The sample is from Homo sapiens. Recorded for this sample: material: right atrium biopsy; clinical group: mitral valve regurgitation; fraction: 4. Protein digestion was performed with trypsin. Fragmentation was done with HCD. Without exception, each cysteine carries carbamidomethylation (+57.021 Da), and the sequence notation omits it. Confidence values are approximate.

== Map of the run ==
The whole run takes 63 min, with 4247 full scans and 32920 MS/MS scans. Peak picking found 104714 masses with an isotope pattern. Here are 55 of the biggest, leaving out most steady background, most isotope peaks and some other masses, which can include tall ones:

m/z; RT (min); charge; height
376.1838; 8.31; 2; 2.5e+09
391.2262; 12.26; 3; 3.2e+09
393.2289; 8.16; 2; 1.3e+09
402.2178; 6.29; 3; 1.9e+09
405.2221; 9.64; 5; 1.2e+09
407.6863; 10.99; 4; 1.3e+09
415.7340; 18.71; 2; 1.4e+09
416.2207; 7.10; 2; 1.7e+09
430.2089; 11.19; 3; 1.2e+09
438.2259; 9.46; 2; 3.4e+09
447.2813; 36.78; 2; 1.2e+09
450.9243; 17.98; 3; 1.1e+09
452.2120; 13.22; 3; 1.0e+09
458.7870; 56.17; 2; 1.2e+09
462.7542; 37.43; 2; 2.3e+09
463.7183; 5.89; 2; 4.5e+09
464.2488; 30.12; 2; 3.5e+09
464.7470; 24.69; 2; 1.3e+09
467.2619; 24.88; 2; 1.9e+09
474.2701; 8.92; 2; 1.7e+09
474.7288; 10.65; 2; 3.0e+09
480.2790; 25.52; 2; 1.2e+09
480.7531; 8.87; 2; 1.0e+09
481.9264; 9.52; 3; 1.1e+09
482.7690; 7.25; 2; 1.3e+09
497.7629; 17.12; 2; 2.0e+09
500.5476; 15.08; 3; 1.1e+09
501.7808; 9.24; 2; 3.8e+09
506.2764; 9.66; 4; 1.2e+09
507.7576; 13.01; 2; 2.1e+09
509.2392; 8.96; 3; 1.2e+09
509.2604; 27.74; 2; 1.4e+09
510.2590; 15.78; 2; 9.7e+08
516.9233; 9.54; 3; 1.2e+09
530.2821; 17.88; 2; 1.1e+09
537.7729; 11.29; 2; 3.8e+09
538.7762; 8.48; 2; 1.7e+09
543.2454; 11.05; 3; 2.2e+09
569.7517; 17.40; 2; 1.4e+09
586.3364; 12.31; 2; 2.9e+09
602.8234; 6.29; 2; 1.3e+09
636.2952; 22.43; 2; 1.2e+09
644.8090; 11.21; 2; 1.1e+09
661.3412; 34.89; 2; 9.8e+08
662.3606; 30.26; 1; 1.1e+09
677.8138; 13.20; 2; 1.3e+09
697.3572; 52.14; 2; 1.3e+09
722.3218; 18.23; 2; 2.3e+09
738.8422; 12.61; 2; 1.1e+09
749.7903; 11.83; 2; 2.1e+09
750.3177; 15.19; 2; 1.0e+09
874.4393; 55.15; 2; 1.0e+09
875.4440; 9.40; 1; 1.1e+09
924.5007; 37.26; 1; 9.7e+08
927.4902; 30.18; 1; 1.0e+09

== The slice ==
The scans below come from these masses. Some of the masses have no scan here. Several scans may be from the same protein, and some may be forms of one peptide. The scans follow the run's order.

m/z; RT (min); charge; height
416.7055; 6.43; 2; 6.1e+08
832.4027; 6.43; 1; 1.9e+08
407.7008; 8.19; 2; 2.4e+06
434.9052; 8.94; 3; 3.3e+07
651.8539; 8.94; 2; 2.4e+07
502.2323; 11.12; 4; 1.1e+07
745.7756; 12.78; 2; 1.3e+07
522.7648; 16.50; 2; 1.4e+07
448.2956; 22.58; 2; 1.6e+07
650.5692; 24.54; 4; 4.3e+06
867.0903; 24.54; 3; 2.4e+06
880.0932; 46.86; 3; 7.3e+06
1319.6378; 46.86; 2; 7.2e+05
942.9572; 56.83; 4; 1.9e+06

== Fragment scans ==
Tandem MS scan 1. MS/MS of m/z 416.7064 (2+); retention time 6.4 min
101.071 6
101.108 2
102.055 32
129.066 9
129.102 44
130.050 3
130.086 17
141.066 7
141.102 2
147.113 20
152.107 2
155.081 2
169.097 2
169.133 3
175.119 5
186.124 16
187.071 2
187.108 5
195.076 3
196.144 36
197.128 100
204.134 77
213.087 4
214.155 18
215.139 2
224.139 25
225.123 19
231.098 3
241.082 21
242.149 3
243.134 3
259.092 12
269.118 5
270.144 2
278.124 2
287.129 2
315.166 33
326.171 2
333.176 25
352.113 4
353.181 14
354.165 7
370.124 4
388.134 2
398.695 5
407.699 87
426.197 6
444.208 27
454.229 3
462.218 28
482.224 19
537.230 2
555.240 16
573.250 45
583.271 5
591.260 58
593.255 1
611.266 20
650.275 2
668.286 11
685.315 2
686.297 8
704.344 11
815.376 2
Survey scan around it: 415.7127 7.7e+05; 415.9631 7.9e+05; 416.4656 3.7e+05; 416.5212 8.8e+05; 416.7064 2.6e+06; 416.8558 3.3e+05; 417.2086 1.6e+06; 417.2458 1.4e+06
Best candidate: QLEEEGK - fairly confident
From: Myosin-6 (MYH6, P13533) (or a close relative)
Labelled peaks:
| m/z | ion |
|---|---|
| 407.699 | prec-H2O^2 |
| 204.134 | y2 |
| 591.260 | y5 |
| 573.250 | y5-H2O |
| 129.102 | y1-H2O |
| 315.166 | y3-H2O |
| 102.055 | immonium E |
| 462.218 | y4 |
| 444.208 | y4-H2O |
| 333.176 | y3 |
| 224.139 | b2-H2O |
| 241.082 | EE-H2O internal |
| 147.113 | y1 |
| 611.266 | b5-H2O |
| 482.224 | b4-H2O |
| 225.123 | b2-NH3 |
| 214.155 | a2 |
| 130.086 | y1-NH3 |
| 186.124 | y2-H2O |
| 353.181 | b3-H2O |
| 259.092 | EE internal |
| 704.344 | y6 |
| 668.286 | b6-H2O |
| 686.297 | b6 |
| 354.165 | b3-NH3 |
| 101.071 | a1 |
| 187.108 | y2-NH3 |
| 370.124 | EEE-H2O internal |
| 231.098 | EE-CO internal |
| 242.149 | b2 |
| 243.134 | LE internal |
| 215.139 | LE-CO internal |
| 287.129 | y5-H2O^2 |
| 388.134 | EEE internal |
| 101.108 | immonium K |
| 187.071 | EG internal |

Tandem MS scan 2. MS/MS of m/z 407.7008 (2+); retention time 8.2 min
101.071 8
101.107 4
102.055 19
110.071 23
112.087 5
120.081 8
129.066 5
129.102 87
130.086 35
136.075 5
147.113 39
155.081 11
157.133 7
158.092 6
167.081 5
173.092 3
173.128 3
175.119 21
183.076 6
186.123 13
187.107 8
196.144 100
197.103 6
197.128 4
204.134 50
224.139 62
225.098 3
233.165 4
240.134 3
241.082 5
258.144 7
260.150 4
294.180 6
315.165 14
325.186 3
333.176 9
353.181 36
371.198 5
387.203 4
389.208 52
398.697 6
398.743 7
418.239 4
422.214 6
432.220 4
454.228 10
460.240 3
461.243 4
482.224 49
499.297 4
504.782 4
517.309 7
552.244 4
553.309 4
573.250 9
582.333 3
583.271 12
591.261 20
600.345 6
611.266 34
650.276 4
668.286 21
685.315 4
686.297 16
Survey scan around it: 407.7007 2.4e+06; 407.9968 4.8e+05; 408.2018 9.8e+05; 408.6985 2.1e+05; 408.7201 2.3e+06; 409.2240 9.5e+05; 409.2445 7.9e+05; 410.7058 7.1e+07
Best candidate: [Gln->pyro-Glu]-QLQEEGK - fairly confident
From: Glutamate receptor ionotropic, kainate 1 (GRIK1, P39086) (or a close relative)
Labelled peaks:
| m/z | ion |
|---|---|
| 129.102 | y1-H2O |
| 204.134 | y2 |
| 482.224 | b4 |
| 147.113 | y1 |
| 353.181 | b3 |
| 130.086 | y1-NH3 |
| 611.266 | b5 |
| 668.286 | b6 |
| 102.055 | immonium E |
| 315.165 | y3-H2O |
| 186.123 | y2-H2O |
| 583.271 | a5 |
| 454.228 | a4 |
| 573.250 | y5-NH3 |
| 333.176 | y3 |
| 187.107 | y2-NH3 |
| 101.071 | immonium Q |
| 398.697 | prec-H2O^2 |
| 197.128 | a2 |
| 650.276 | b6-H2O |
| 101.107 | immonium K |
| 325.186 | a3 |

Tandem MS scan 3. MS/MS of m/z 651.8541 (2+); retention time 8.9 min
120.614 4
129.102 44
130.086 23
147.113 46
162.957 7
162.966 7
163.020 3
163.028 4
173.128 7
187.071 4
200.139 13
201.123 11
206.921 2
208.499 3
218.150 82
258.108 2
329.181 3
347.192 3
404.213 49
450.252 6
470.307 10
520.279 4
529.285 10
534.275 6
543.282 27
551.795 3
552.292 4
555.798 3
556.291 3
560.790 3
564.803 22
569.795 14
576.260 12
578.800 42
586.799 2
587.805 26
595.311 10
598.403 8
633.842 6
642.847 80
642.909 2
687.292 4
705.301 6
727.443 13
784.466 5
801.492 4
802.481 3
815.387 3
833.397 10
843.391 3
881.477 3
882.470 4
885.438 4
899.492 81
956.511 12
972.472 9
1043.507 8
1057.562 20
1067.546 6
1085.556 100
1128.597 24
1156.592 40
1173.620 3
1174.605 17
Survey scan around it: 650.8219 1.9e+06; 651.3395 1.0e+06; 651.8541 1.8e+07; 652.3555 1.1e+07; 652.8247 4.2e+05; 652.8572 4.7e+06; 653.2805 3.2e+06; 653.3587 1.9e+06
Best candidate: LSIRKEGDGEAK - confident
From: Succinyl-CoA:3-ketoacid coenzyme A transferase 1, mitochondrial (OXCT1, P55809)
Labelled peaks:
| m/z | ion |
|---|---|
| 1085.556 | b10 |
| 218.150 | y2 |
| 899.492 | b8 |
| 642.847 | prec-H2O^2 |
| 404.213 | y4 |
| 147.113 | y1 |
| 129.102 | y1-H2O |
| 578.800 | b11^2 |
| 1156.592 | b11 |
| 543.282 | b10^2 |
| 1128.597 | a11 |
| 130.086 | y1-NH3 |
| 1057.562 | a10 |
| 569.795 | b11-H2O^2 |
| 200.139 | y2-H2O |
| 727.443 | b6 |
| 956.511 | b9 |
| 576.260 | y6 |
| 201.123 | b2 |
| 470.307 | b4 |
| 833.397 | y8 |
| 595.311 | y11^2 |
| 972.472 | y9-NH3 |
| 598.403 | b5 |
| 173.128 | a2 |
| 705.301 | y7 |
| 1067.546 | b10-H2O |
| 450.252 | b8^2 |
| 534.275 | b10-H2O^2 |
| 784.466 | b7 |
| 882.470 | b8-NH3 |
| 552.292 | y10^2 M+1 |
| 187.071 | EG internal |
| 687.292 | y7-H2O |
| 329.181 | y3-H2O |
| 551.795 | y10^2 |
| 881.477 | b8-H2O |
| 815.387 | y8-H2O |
| 347.192 | y3 |
| 258.108 | GEA internal |
| 586.799 | y11-NH3^2 |

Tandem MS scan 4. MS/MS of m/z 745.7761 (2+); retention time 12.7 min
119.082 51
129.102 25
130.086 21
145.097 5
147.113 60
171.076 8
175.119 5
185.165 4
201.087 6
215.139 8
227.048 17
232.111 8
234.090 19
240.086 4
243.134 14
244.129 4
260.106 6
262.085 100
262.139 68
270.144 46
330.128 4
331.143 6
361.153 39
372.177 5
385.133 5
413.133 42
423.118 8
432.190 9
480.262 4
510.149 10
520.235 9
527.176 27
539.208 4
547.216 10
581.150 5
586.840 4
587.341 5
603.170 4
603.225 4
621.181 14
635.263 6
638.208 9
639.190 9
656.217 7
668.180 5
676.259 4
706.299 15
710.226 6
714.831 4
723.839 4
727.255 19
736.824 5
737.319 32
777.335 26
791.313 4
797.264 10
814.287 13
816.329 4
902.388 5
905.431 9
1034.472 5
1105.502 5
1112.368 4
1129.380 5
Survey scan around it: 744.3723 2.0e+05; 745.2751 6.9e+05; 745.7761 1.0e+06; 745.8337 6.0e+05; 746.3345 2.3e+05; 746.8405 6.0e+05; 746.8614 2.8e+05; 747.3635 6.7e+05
Best candidate: unassigned

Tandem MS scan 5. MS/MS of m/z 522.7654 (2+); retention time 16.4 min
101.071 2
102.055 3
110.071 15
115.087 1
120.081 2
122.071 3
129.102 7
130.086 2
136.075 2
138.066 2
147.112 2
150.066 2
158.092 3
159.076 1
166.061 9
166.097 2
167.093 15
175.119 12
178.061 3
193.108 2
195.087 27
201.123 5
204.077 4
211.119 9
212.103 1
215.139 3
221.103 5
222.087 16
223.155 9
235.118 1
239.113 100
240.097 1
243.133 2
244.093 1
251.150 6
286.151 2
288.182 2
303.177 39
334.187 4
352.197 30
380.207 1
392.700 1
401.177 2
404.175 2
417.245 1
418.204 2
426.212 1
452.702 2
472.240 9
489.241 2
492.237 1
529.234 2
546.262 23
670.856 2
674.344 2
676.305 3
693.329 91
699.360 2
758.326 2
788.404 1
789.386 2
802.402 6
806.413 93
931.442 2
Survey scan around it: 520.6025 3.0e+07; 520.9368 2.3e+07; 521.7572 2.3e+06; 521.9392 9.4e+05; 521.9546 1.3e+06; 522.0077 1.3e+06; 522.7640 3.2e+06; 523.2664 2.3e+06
Best candidate: THIFGADGAR - confident
From: Iron-sulfur cluster transfer protein NUBPL (NUBPL, Q8TB37)
Labelled peaks:
| m/z | ion |
|---|---|
| 239.113 | b2 |
| 806.413 | y8 |
| 693.329 | y7 |
| 303.177 | y3 |
| 352.197 | b3 |
| 546.262 | y6 |
| 110.071 | immonium H |
| 175.119 | y1 |
| 472.240 | y9^2 |
| 223.155 | HI-CO internal |
| 211.119 | a2 |
| 251.150 | HI internal |
| 221.103 | b2-H2O |
| 334.187 | b3-H2O |
| 676.305 | y7-NH3 |
| 158.092 | y1-NH3 |
| 489.241 | y5 |
| 401.177 | y4-NH3 |
| 529.234 | y6-NH3 |
| 789.386 | y8-NH3 |
| 418.204 | y4 |
| 120.081 | immonium F |
| 286.151 | y3-NH3 |
| 788.404 | y8-H2O |
| 244.093 | GAD internal |

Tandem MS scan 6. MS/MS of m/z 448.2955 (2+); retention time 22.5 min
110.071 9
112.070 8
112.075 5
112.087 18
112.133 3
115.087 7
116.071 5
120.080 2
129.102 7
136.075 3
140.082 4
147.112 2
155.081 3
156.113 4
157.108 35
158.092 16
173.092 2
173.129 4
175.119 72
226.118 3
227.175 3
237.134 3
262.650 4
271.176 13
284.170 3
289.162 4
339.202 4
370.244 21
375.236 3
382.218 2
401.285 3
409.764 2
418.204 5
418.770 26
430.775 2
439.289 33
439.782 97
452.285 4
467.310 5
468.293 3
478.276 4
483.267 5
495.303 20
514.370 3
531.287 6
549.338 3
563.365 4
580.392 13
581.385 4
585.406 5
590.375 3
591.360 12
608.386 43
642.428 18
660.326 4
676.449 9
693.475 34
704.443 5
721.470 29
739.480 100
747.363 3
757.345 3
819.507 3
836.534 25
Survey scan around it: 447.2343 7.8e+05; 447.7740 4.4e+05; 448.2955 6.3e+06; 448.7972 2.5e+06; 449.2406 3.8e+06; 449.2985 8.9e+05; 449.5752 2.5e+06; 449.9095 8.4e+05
Best candidate: RPGALLLR - confident
From: Tapasin (TAPBP, O15533)
Labelled peaks:
| m/z | ion |
|---|---|
| 739.480 | y7 |
| 439.782 | prec-NH3^2 |
| 175.119 | y1 |
| 608.386 | b6 |
| 157.108 | y1-H2O |
| 693.475 | a7 |
| 439.289 | prec-H2O^2 |
| 721.470 | b7 |
| 370.244 | y7^2 |
| 495.303 | b5 |
| 642.428 | y6 |
| 112.087 | immonium R-NH3 |
| 158.092 | y1-NH3 |
| 580.392 | a6 |
| 271.176 | y2-NH3 |
| 591.360 | b6-NH3 |
| 704.443 | b7-NH3 |
| 467.310 | a5 |
| 585.406 | y5 |
| 478.276 | b5-NH3 |
| 339.202 | PGAL internal |
| 452.285 | PGALL internal |
| 155.081 | PG internal |
| 237.134 | b2-NH3 |
| 226.118 | PGA internal |
| 590.375 | b6-H2O |
| 514.370 | y4 |
| 227.175 | LL internal |
| 401.285 | y3 |
| 382.218 | b4 |

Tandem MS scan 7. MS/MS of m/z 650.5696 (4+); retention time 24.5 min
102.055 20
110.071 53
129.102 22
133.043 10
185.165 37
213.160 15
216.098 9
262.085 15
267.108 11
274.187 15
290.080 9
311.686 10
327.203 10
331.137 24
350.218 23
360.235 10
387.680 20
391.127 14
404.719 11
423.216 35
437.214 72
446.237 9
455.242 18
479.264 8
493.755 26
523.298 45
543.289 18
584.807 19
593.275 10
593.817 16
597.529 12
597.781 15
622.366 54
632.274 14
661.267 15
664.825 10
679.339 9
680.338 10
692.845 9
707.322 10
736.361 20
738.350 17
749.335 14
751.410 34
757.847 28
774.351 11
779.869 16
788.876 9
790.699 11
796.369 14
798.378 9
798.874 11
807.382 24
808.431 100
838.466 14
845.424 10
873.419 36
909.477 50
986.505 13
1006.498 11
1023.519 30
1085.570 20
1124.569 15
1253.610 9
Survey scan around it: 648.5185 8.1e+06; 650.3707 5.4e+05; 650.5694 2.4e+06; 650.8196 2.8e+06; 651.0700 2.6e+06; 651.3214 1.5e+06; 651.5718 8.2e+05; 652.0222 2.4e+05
Best candidate: VLHEAEGHIVTCETNTGEVYRGK - confident
From: Small nuclear ribonucleoprotein Sm D3 (SNRPD3, P62318)
Labelled peaks:
| m/z | ion |
|---|---|
| 808.431 | y7 |
| 437.214 | b8^2 |
| 622.366 | y5 |
| 110.071 | immonium H |
| 909.477 | y8 |
| 523.298 | y4 |
| 185.165 | a2 |
| 873.419 | b8 |
| 751.410 | y6 |
| 1023.519 | y9 |
| 757.847 | y13^2 |
| 493.755 | b9^2 |
| 807.382 | y14^2 |
| 350.218 | b3 |
| 129.102 | y1-H2O |
| 102.055 | immonium E |
| 1085.570 | b10 |
| 736.361 | b7 |
| 584.807 | b11-H2O^2 |
| 543.289 | b10^2 |
| 455.242 | y8^2 |
| 738.350 | b13^2 |
| 779.869 | b14-H2O^2 |
| 593.817 | b11^2 |
| 213.160 | b2 |
| 597.781 | y21^4 M+1 |
| 1124.569 | y10 |
| 262.085 | TC internal |
| 391.127 | TCE internal |
| 796.369 | y21^3 |
| 749.335 | y13-NH3^2 |
| 986.505 | b9 |
| 597.529 | y21^4 |
| 1006.498 | y9-NH3 |
| 267.108 | HE internal |
| 404.719 | y7^2 |
| 798.874 | y14-NH3^2 |
| 845.424 | a8 |
| 664.825 | b12-H2O^2 |
| 311.686 | y5^2 |
| 707.322 | y12^2 |
| 133.043 | immonium C(cam) |
| 360.235 | y3 |
| 788.876 | b14^2 |
| 216.098 | TN internal |
| 798.378 | y14-H2O^2 |
| 290.080 | CE internal |
| 1253.610 | y11 |
| 679.339 | b6 |
| 446.237 | y8-H2O^2 |
| 479.264 | b4 |

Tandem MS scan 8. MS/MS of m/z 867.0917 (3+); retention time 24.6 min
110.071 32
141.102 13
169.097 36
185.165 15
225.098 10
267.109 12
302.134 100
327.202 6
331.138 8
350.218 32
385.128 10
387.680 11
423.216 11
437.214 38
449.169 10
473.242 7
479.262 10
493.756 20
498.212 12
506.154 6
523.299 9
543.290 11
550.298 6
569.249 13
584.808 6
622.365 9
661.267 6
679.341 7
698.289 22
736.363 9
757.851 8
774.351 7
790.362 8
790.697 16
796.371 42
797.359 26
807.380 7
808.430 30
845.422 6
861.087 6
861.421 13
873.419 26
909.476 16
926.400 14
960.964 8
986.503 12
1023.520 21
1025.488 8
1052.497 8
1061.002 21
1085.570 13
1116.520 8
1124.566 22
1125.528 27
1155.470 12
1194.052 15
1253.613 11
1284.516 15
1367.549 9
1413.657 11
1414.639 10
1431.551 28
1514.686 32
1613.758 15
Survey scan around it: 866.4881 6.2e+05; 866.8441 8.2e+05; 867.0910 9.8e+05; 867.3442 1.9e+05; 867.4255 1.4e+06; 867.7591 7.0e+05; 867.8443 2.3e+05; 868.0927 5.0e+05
The same neutral mass as scan 7, in a different charge state and at about the same time. Shared peaks include that scan's y7, y8, y9, y10, y11, y13^2, y14^2 and y21^3.
Best candidate: VLHEAEGHIVTCETNTGEVYRGK - confident
From: Small nuclear ribonucleoprotein Sm D3 (SNRPD3, P62318)
Labelled peaks:
| m/z | ion |
|---|---|
| 796.371 | y21^3 |
| 437.214 | b8^2 |
| 350.218 | b3 |
| 110.071 | immonium H |
| 1514.686 | y13 |
| 808.430 | y7 |
| 1125.528 | y20^2 |
| 873.419 | b8 |
| 1124.566 | y10 |
| 1061.002 | y19^2 |
| 1023.520 | y9 |
| 493.756 | b9^2 |
| 909.476 | y8 |
| 1613.758 | y14 |
| 185.165 | a2 |
| 1194.052 | y21^2 |
| 861.421 | prec-NH3^3 |
| 1085.570 | b10 |
| 267.109 | HE internal |
| 986.503 | b9 |
| 1253.613 | y11 |
| 543.290 | b10^2 |
| 1413.657 | y12 |
| 479.262 | b4 |
| 736.363 | b7 |
| 622.365 | y5 |
| 523.299 | y4 |
| 1116.520 | y20-H2O^2 |
| 960.964 | y17^2 |
| 1025.488 | y18^2 |
| 757.851 | y13^2 |
| 1052.497 | y19-NH3^2 |
| 807.380 | y14^2 |
| 679.341 | b6 |
| 861.087 | prec-H2O^3 |
| 845.422 | a8 |
| 584.808 | b11-H2O^2 |
| 550.298 | b5 |

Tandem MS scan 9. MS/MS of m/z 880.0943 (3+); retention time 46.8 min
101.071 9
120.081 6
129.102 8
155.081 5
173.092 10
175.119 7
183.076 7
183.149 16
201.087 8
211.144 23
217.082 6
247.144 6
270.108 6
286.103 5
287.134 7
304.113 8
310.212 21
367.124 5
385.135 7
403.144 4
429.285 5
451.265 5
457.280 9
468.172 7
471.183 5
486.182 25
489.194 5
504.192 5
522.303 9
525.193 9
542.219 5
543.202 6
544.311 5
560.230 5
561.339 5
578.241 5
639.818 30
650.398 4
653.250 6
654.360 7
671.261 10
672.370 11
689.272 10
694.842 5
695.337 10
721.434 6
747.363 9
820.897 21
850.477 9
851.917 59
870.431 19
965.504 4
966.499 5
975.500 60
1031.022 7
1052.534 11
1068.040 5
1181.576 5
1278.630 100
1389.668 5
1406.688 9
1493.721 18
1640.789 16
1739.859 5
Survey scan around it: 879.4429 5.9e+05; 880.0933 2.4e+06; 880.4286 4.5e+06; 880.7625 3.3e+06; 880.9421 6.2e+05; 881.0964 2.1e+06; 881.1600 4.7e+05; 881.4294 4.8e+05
Best candidate: EASDTGQPIVFSQPESDEAKAYLR - confident
From: Iron-sulfur cluster transfer protein NUBPL (NUBPL, Q8TB37)
Labelled peaks:
| m/z | ion |
|---|---|
| 1278.630 | y11 |
| 975.500 | y17^2 |
| 639.818 | y11^2 |
| 486.182 | b5-H2O |
| 211.144 | PI internal |
| 820.897 | y14^2 |
| 310.212 | PIV internal |
| 870.431 | y15^2 |
| 1493.721 | y13 |
| 183.149 | PI-CO internal |
| 1640.789 | y14 |
| 672.370 | PIVFSQ internal |
| 1052.534 | y9 |
| 173.092 | a2 |
| 671.261 | b7-H2O |
| 689.272 | b7 |
| 695.337 | y12-NH3^2 |
| 850.477 | y7 |
| 1406.688 | y12 |
| 522.303 | y4 |
| 747.363 | y13^2 |
| 101.071 | immonium Q |
| 457.280 | PIVF internal |
| 304.113 | SDT internal |
| 201.087 | b2 |
| 287.134 | TGQ internal |
| 175.119 | y1 |
| 183.076 | b2-H2O |
| 1031.022 | y18-NH3^2 |
| 385.135 | b4-H2O |
| 270.108 | b3-H2O |
| 120.081 | immonium F |
| 721.434 | y6 |
| 543.202 | b6-H2O |
| 217.082 | DT internal |
| 247.144 | VF internal |
| 966.499 | y17-H2O^2 |
| 504.192 | b5 |
| 1739.859 | y15 |
| 1068.040 | y19^2 |
| 544.311 | PIVFS internal |
| 286.103 | SDT-H2O internal |
| 451.265 | y3 |
| 694.842 | y12-H2O^2 |
| 1181.576 | y10 |
| 1389.668 | y12-NH3 |
| 403.144 | b4 |
| 650.398 | y5 |
| 965.504 | y8 |

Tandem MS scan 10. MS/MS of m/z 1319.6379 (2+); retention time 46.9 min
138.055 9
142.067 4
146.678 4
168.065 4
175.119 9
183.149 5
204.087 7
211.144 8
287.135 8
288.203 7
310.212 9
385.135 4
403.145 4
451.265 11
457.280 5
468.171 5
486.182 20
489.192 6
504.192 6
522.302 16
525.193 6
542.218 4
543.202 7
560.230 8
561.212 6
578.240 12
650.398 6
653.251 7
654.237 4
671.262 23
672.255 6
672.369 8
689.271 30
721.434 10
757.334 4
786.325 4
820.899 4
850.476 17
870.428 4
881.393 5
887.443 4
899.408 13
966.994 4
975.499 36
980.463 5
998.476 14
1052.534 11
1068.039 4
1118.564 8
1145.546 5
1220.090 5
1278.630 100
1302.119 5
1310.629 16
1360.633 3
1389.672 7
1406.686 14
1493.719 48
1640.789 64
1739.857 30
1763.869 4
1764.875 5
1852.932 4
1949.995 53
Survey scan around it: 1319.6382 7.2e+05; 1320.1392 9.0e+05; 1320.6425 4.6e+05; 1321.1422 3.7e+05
The same neutral mass as scan 9, at another charge and at about the same time. Shared peaks include that scan's y12, y13, y14, y14^2, y15, y15^2, y17^2 and y19^2.
Best candidate: EASDTGQPIVFSQPESDEAKAYLR - confident
From: Iron-sulfur cluster transfer protein NUBPL (NUBPL, Q8TB37)
Labelled peaks:
| m/z | ion |
|---|---|
| 1278.630 | y11 |
| 1640.789 | y14 |
| 1949.995 | y17 |
| 1493.719 | y13 |
| 975.499 | y17^2 |
| 1739.857 | y15 |
| 689.271 | b7 |
| 671.262 | b7-H2O |
| 486.182 | b5-H2O |
| 850.476 | y7 |
| 522.302 | y4 |
| 1310.629 | prec-H2O^2 |
| 1406.686 | y12 |
| 998.476 | b10 |
| 899.408 | b9 |
| 1052.534 | y9 |
| 451.265 | y3 |
| 721.434 | y6 |
| 175.119 | y1 |
| 310.212 | PIV internal |
| 672.369 | PIVFSQ internal |
| 211.144 | PI internal |
| 287.135 | TGQ internal |
| 1118.564 | y20^2 |
| 1389.672 | y12-NH3 |
| 543.202 | b6-H2O |
| 288.203 | y2 |
| 504.192 | b5 |
| 561.212 | b6 |
| 650.398 | y5 |
| 881.393 | b9-H2O |
| 183.149 | PI-CO internal |
| 980.463 | b10-H2O |
| 457.280 | PIVF internal |
| 1145.546 | b11 |
| 786.325 | b8 |
| 1068.039 | y19^2 |
| 870.428 | y15^2 |
| 1852.932 | y16 |
| 403.145 | b4 |
| 820.899 | y14^2 |
| 966.994 | y17-NH3^2 |
| 385.135 | b4-H2O |
| 1360.633 | b13 |

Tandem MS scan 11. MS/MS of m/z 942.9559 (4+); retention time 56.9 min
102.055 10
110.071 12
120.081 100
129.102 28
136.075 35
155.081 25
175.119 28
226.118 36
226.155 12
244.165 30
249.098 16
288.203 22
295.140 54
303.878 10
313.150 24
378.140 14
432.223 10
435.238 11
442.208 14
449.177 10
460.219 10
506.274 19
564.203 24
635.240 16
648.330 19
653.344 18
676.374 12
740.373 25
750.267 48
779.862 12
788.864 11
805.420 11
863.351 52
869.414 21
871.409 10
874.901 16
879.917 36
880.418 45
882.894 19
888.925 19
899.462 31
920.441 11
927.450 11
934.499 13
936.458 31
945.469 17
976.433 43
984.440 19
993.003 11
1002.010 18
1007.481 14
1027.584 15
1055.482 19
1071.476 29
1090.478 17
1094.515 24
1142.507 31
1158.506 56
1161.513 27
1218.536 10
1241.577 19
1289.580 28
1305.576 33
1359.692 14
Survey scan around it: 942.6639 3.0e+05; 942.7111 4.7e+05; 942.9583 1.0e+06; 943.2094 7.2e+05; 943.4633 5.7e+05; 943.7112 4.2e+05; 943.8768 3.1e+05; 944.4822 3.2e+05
Best candidate: Q[Deamidated]HEADADLINAGKETVTILPGASFFSSDESFAMIR - tentative
From: Succinyl-CoA:3-ketoacid coenzyme A transferase 1, mitochondrial (OXCT1, P55809), if the peptide is right
Labelled peaks:
| m/z | ion |
|---|---|
| 120.081 | immonium F |
| 863.351 | b8-H2O |
| 750.267 | b7-H2O |
| 976.433 | b9-H2O |
| 226.118 | PGA internal |
| 1142.507 | y10 |
| 175.119 | y1 |
| 1289.580 | y11 |
| 1161.513 | b11-H2O |
| 155.081 | PG internal |
| 313.150 | PGAS internal |
| 564.203 | b5-H2O |
| 288.203 | y2 |
| 888.925 | b17-H2O^2 |
| 1055.482 | y9 |
| 1002.010 | b19-H2O^2 |
| 1090.478 | b10-H2O |
| 945.469 | b18-H2O^2 |
| 249.098 | b2-H2O |
| 874.901 | y16^2 |
| 635.240 | b6-H2O |
| 378.140 | b3-H2O |
| 110.071 | immonium H |
| 788.864 | b15-H2O^2 |
| 102.055 | a1 |
| 449.177 | b4-H2O |
| 460.219 | PGASF internal |
| 1218.536 | b12-H2O |

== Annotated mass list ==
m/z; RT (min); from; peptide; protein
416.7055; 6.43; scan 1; QLEEEGK; MYH6 (or a close relative)
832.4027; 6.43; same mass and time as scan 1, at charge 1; QLEEEGK; MYH6 (or a close relative)
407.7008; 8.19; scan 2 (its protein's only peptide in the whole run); [Gln->pyro-Glu]-QLQEEGK; GRIK1 (or a close relative) (rests on one peptide)
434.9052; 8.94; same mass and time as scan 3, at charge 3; LSIRKEGDGEAK; OXCT1
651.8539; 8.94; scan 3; LSIRKEGDGEAK; OXCT1
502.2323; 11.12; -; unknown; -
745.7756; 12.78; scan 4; unknown; -
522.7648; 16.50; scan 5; THIFGADGAR; NUBPL
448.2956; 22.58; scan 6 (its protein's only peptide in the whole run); RPGALLLR; TAPBP (rests on one peptide)
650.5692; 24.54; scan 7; VLHEAEGHIVTCETNTGEVYRGK; SNRPD3
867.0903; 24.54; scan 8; VLHEAEGHIVTCETNTGEVYRGK; SNRPD3
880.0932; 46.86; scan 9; EASDTGQPIVFSQPESDEAKAYLR; NUBPL
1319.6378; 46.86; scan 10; EASDTGQPIVFSQPESDEAKAYLR; NUBPL
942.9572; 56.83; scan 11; Q[Deamidated]HEADADLINAGKETVTILPGASFFSSDESFAMIR (uncertain); OXCT1, if the peptide is right

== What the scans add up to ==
- Scans 5, 9 and 10: 2 peptides of Iron-sulfur cluster transfer protein NUBPL (NUBPL, Q8TB37). These scans cover residues 251-260 and 282-305 of its 319 residues.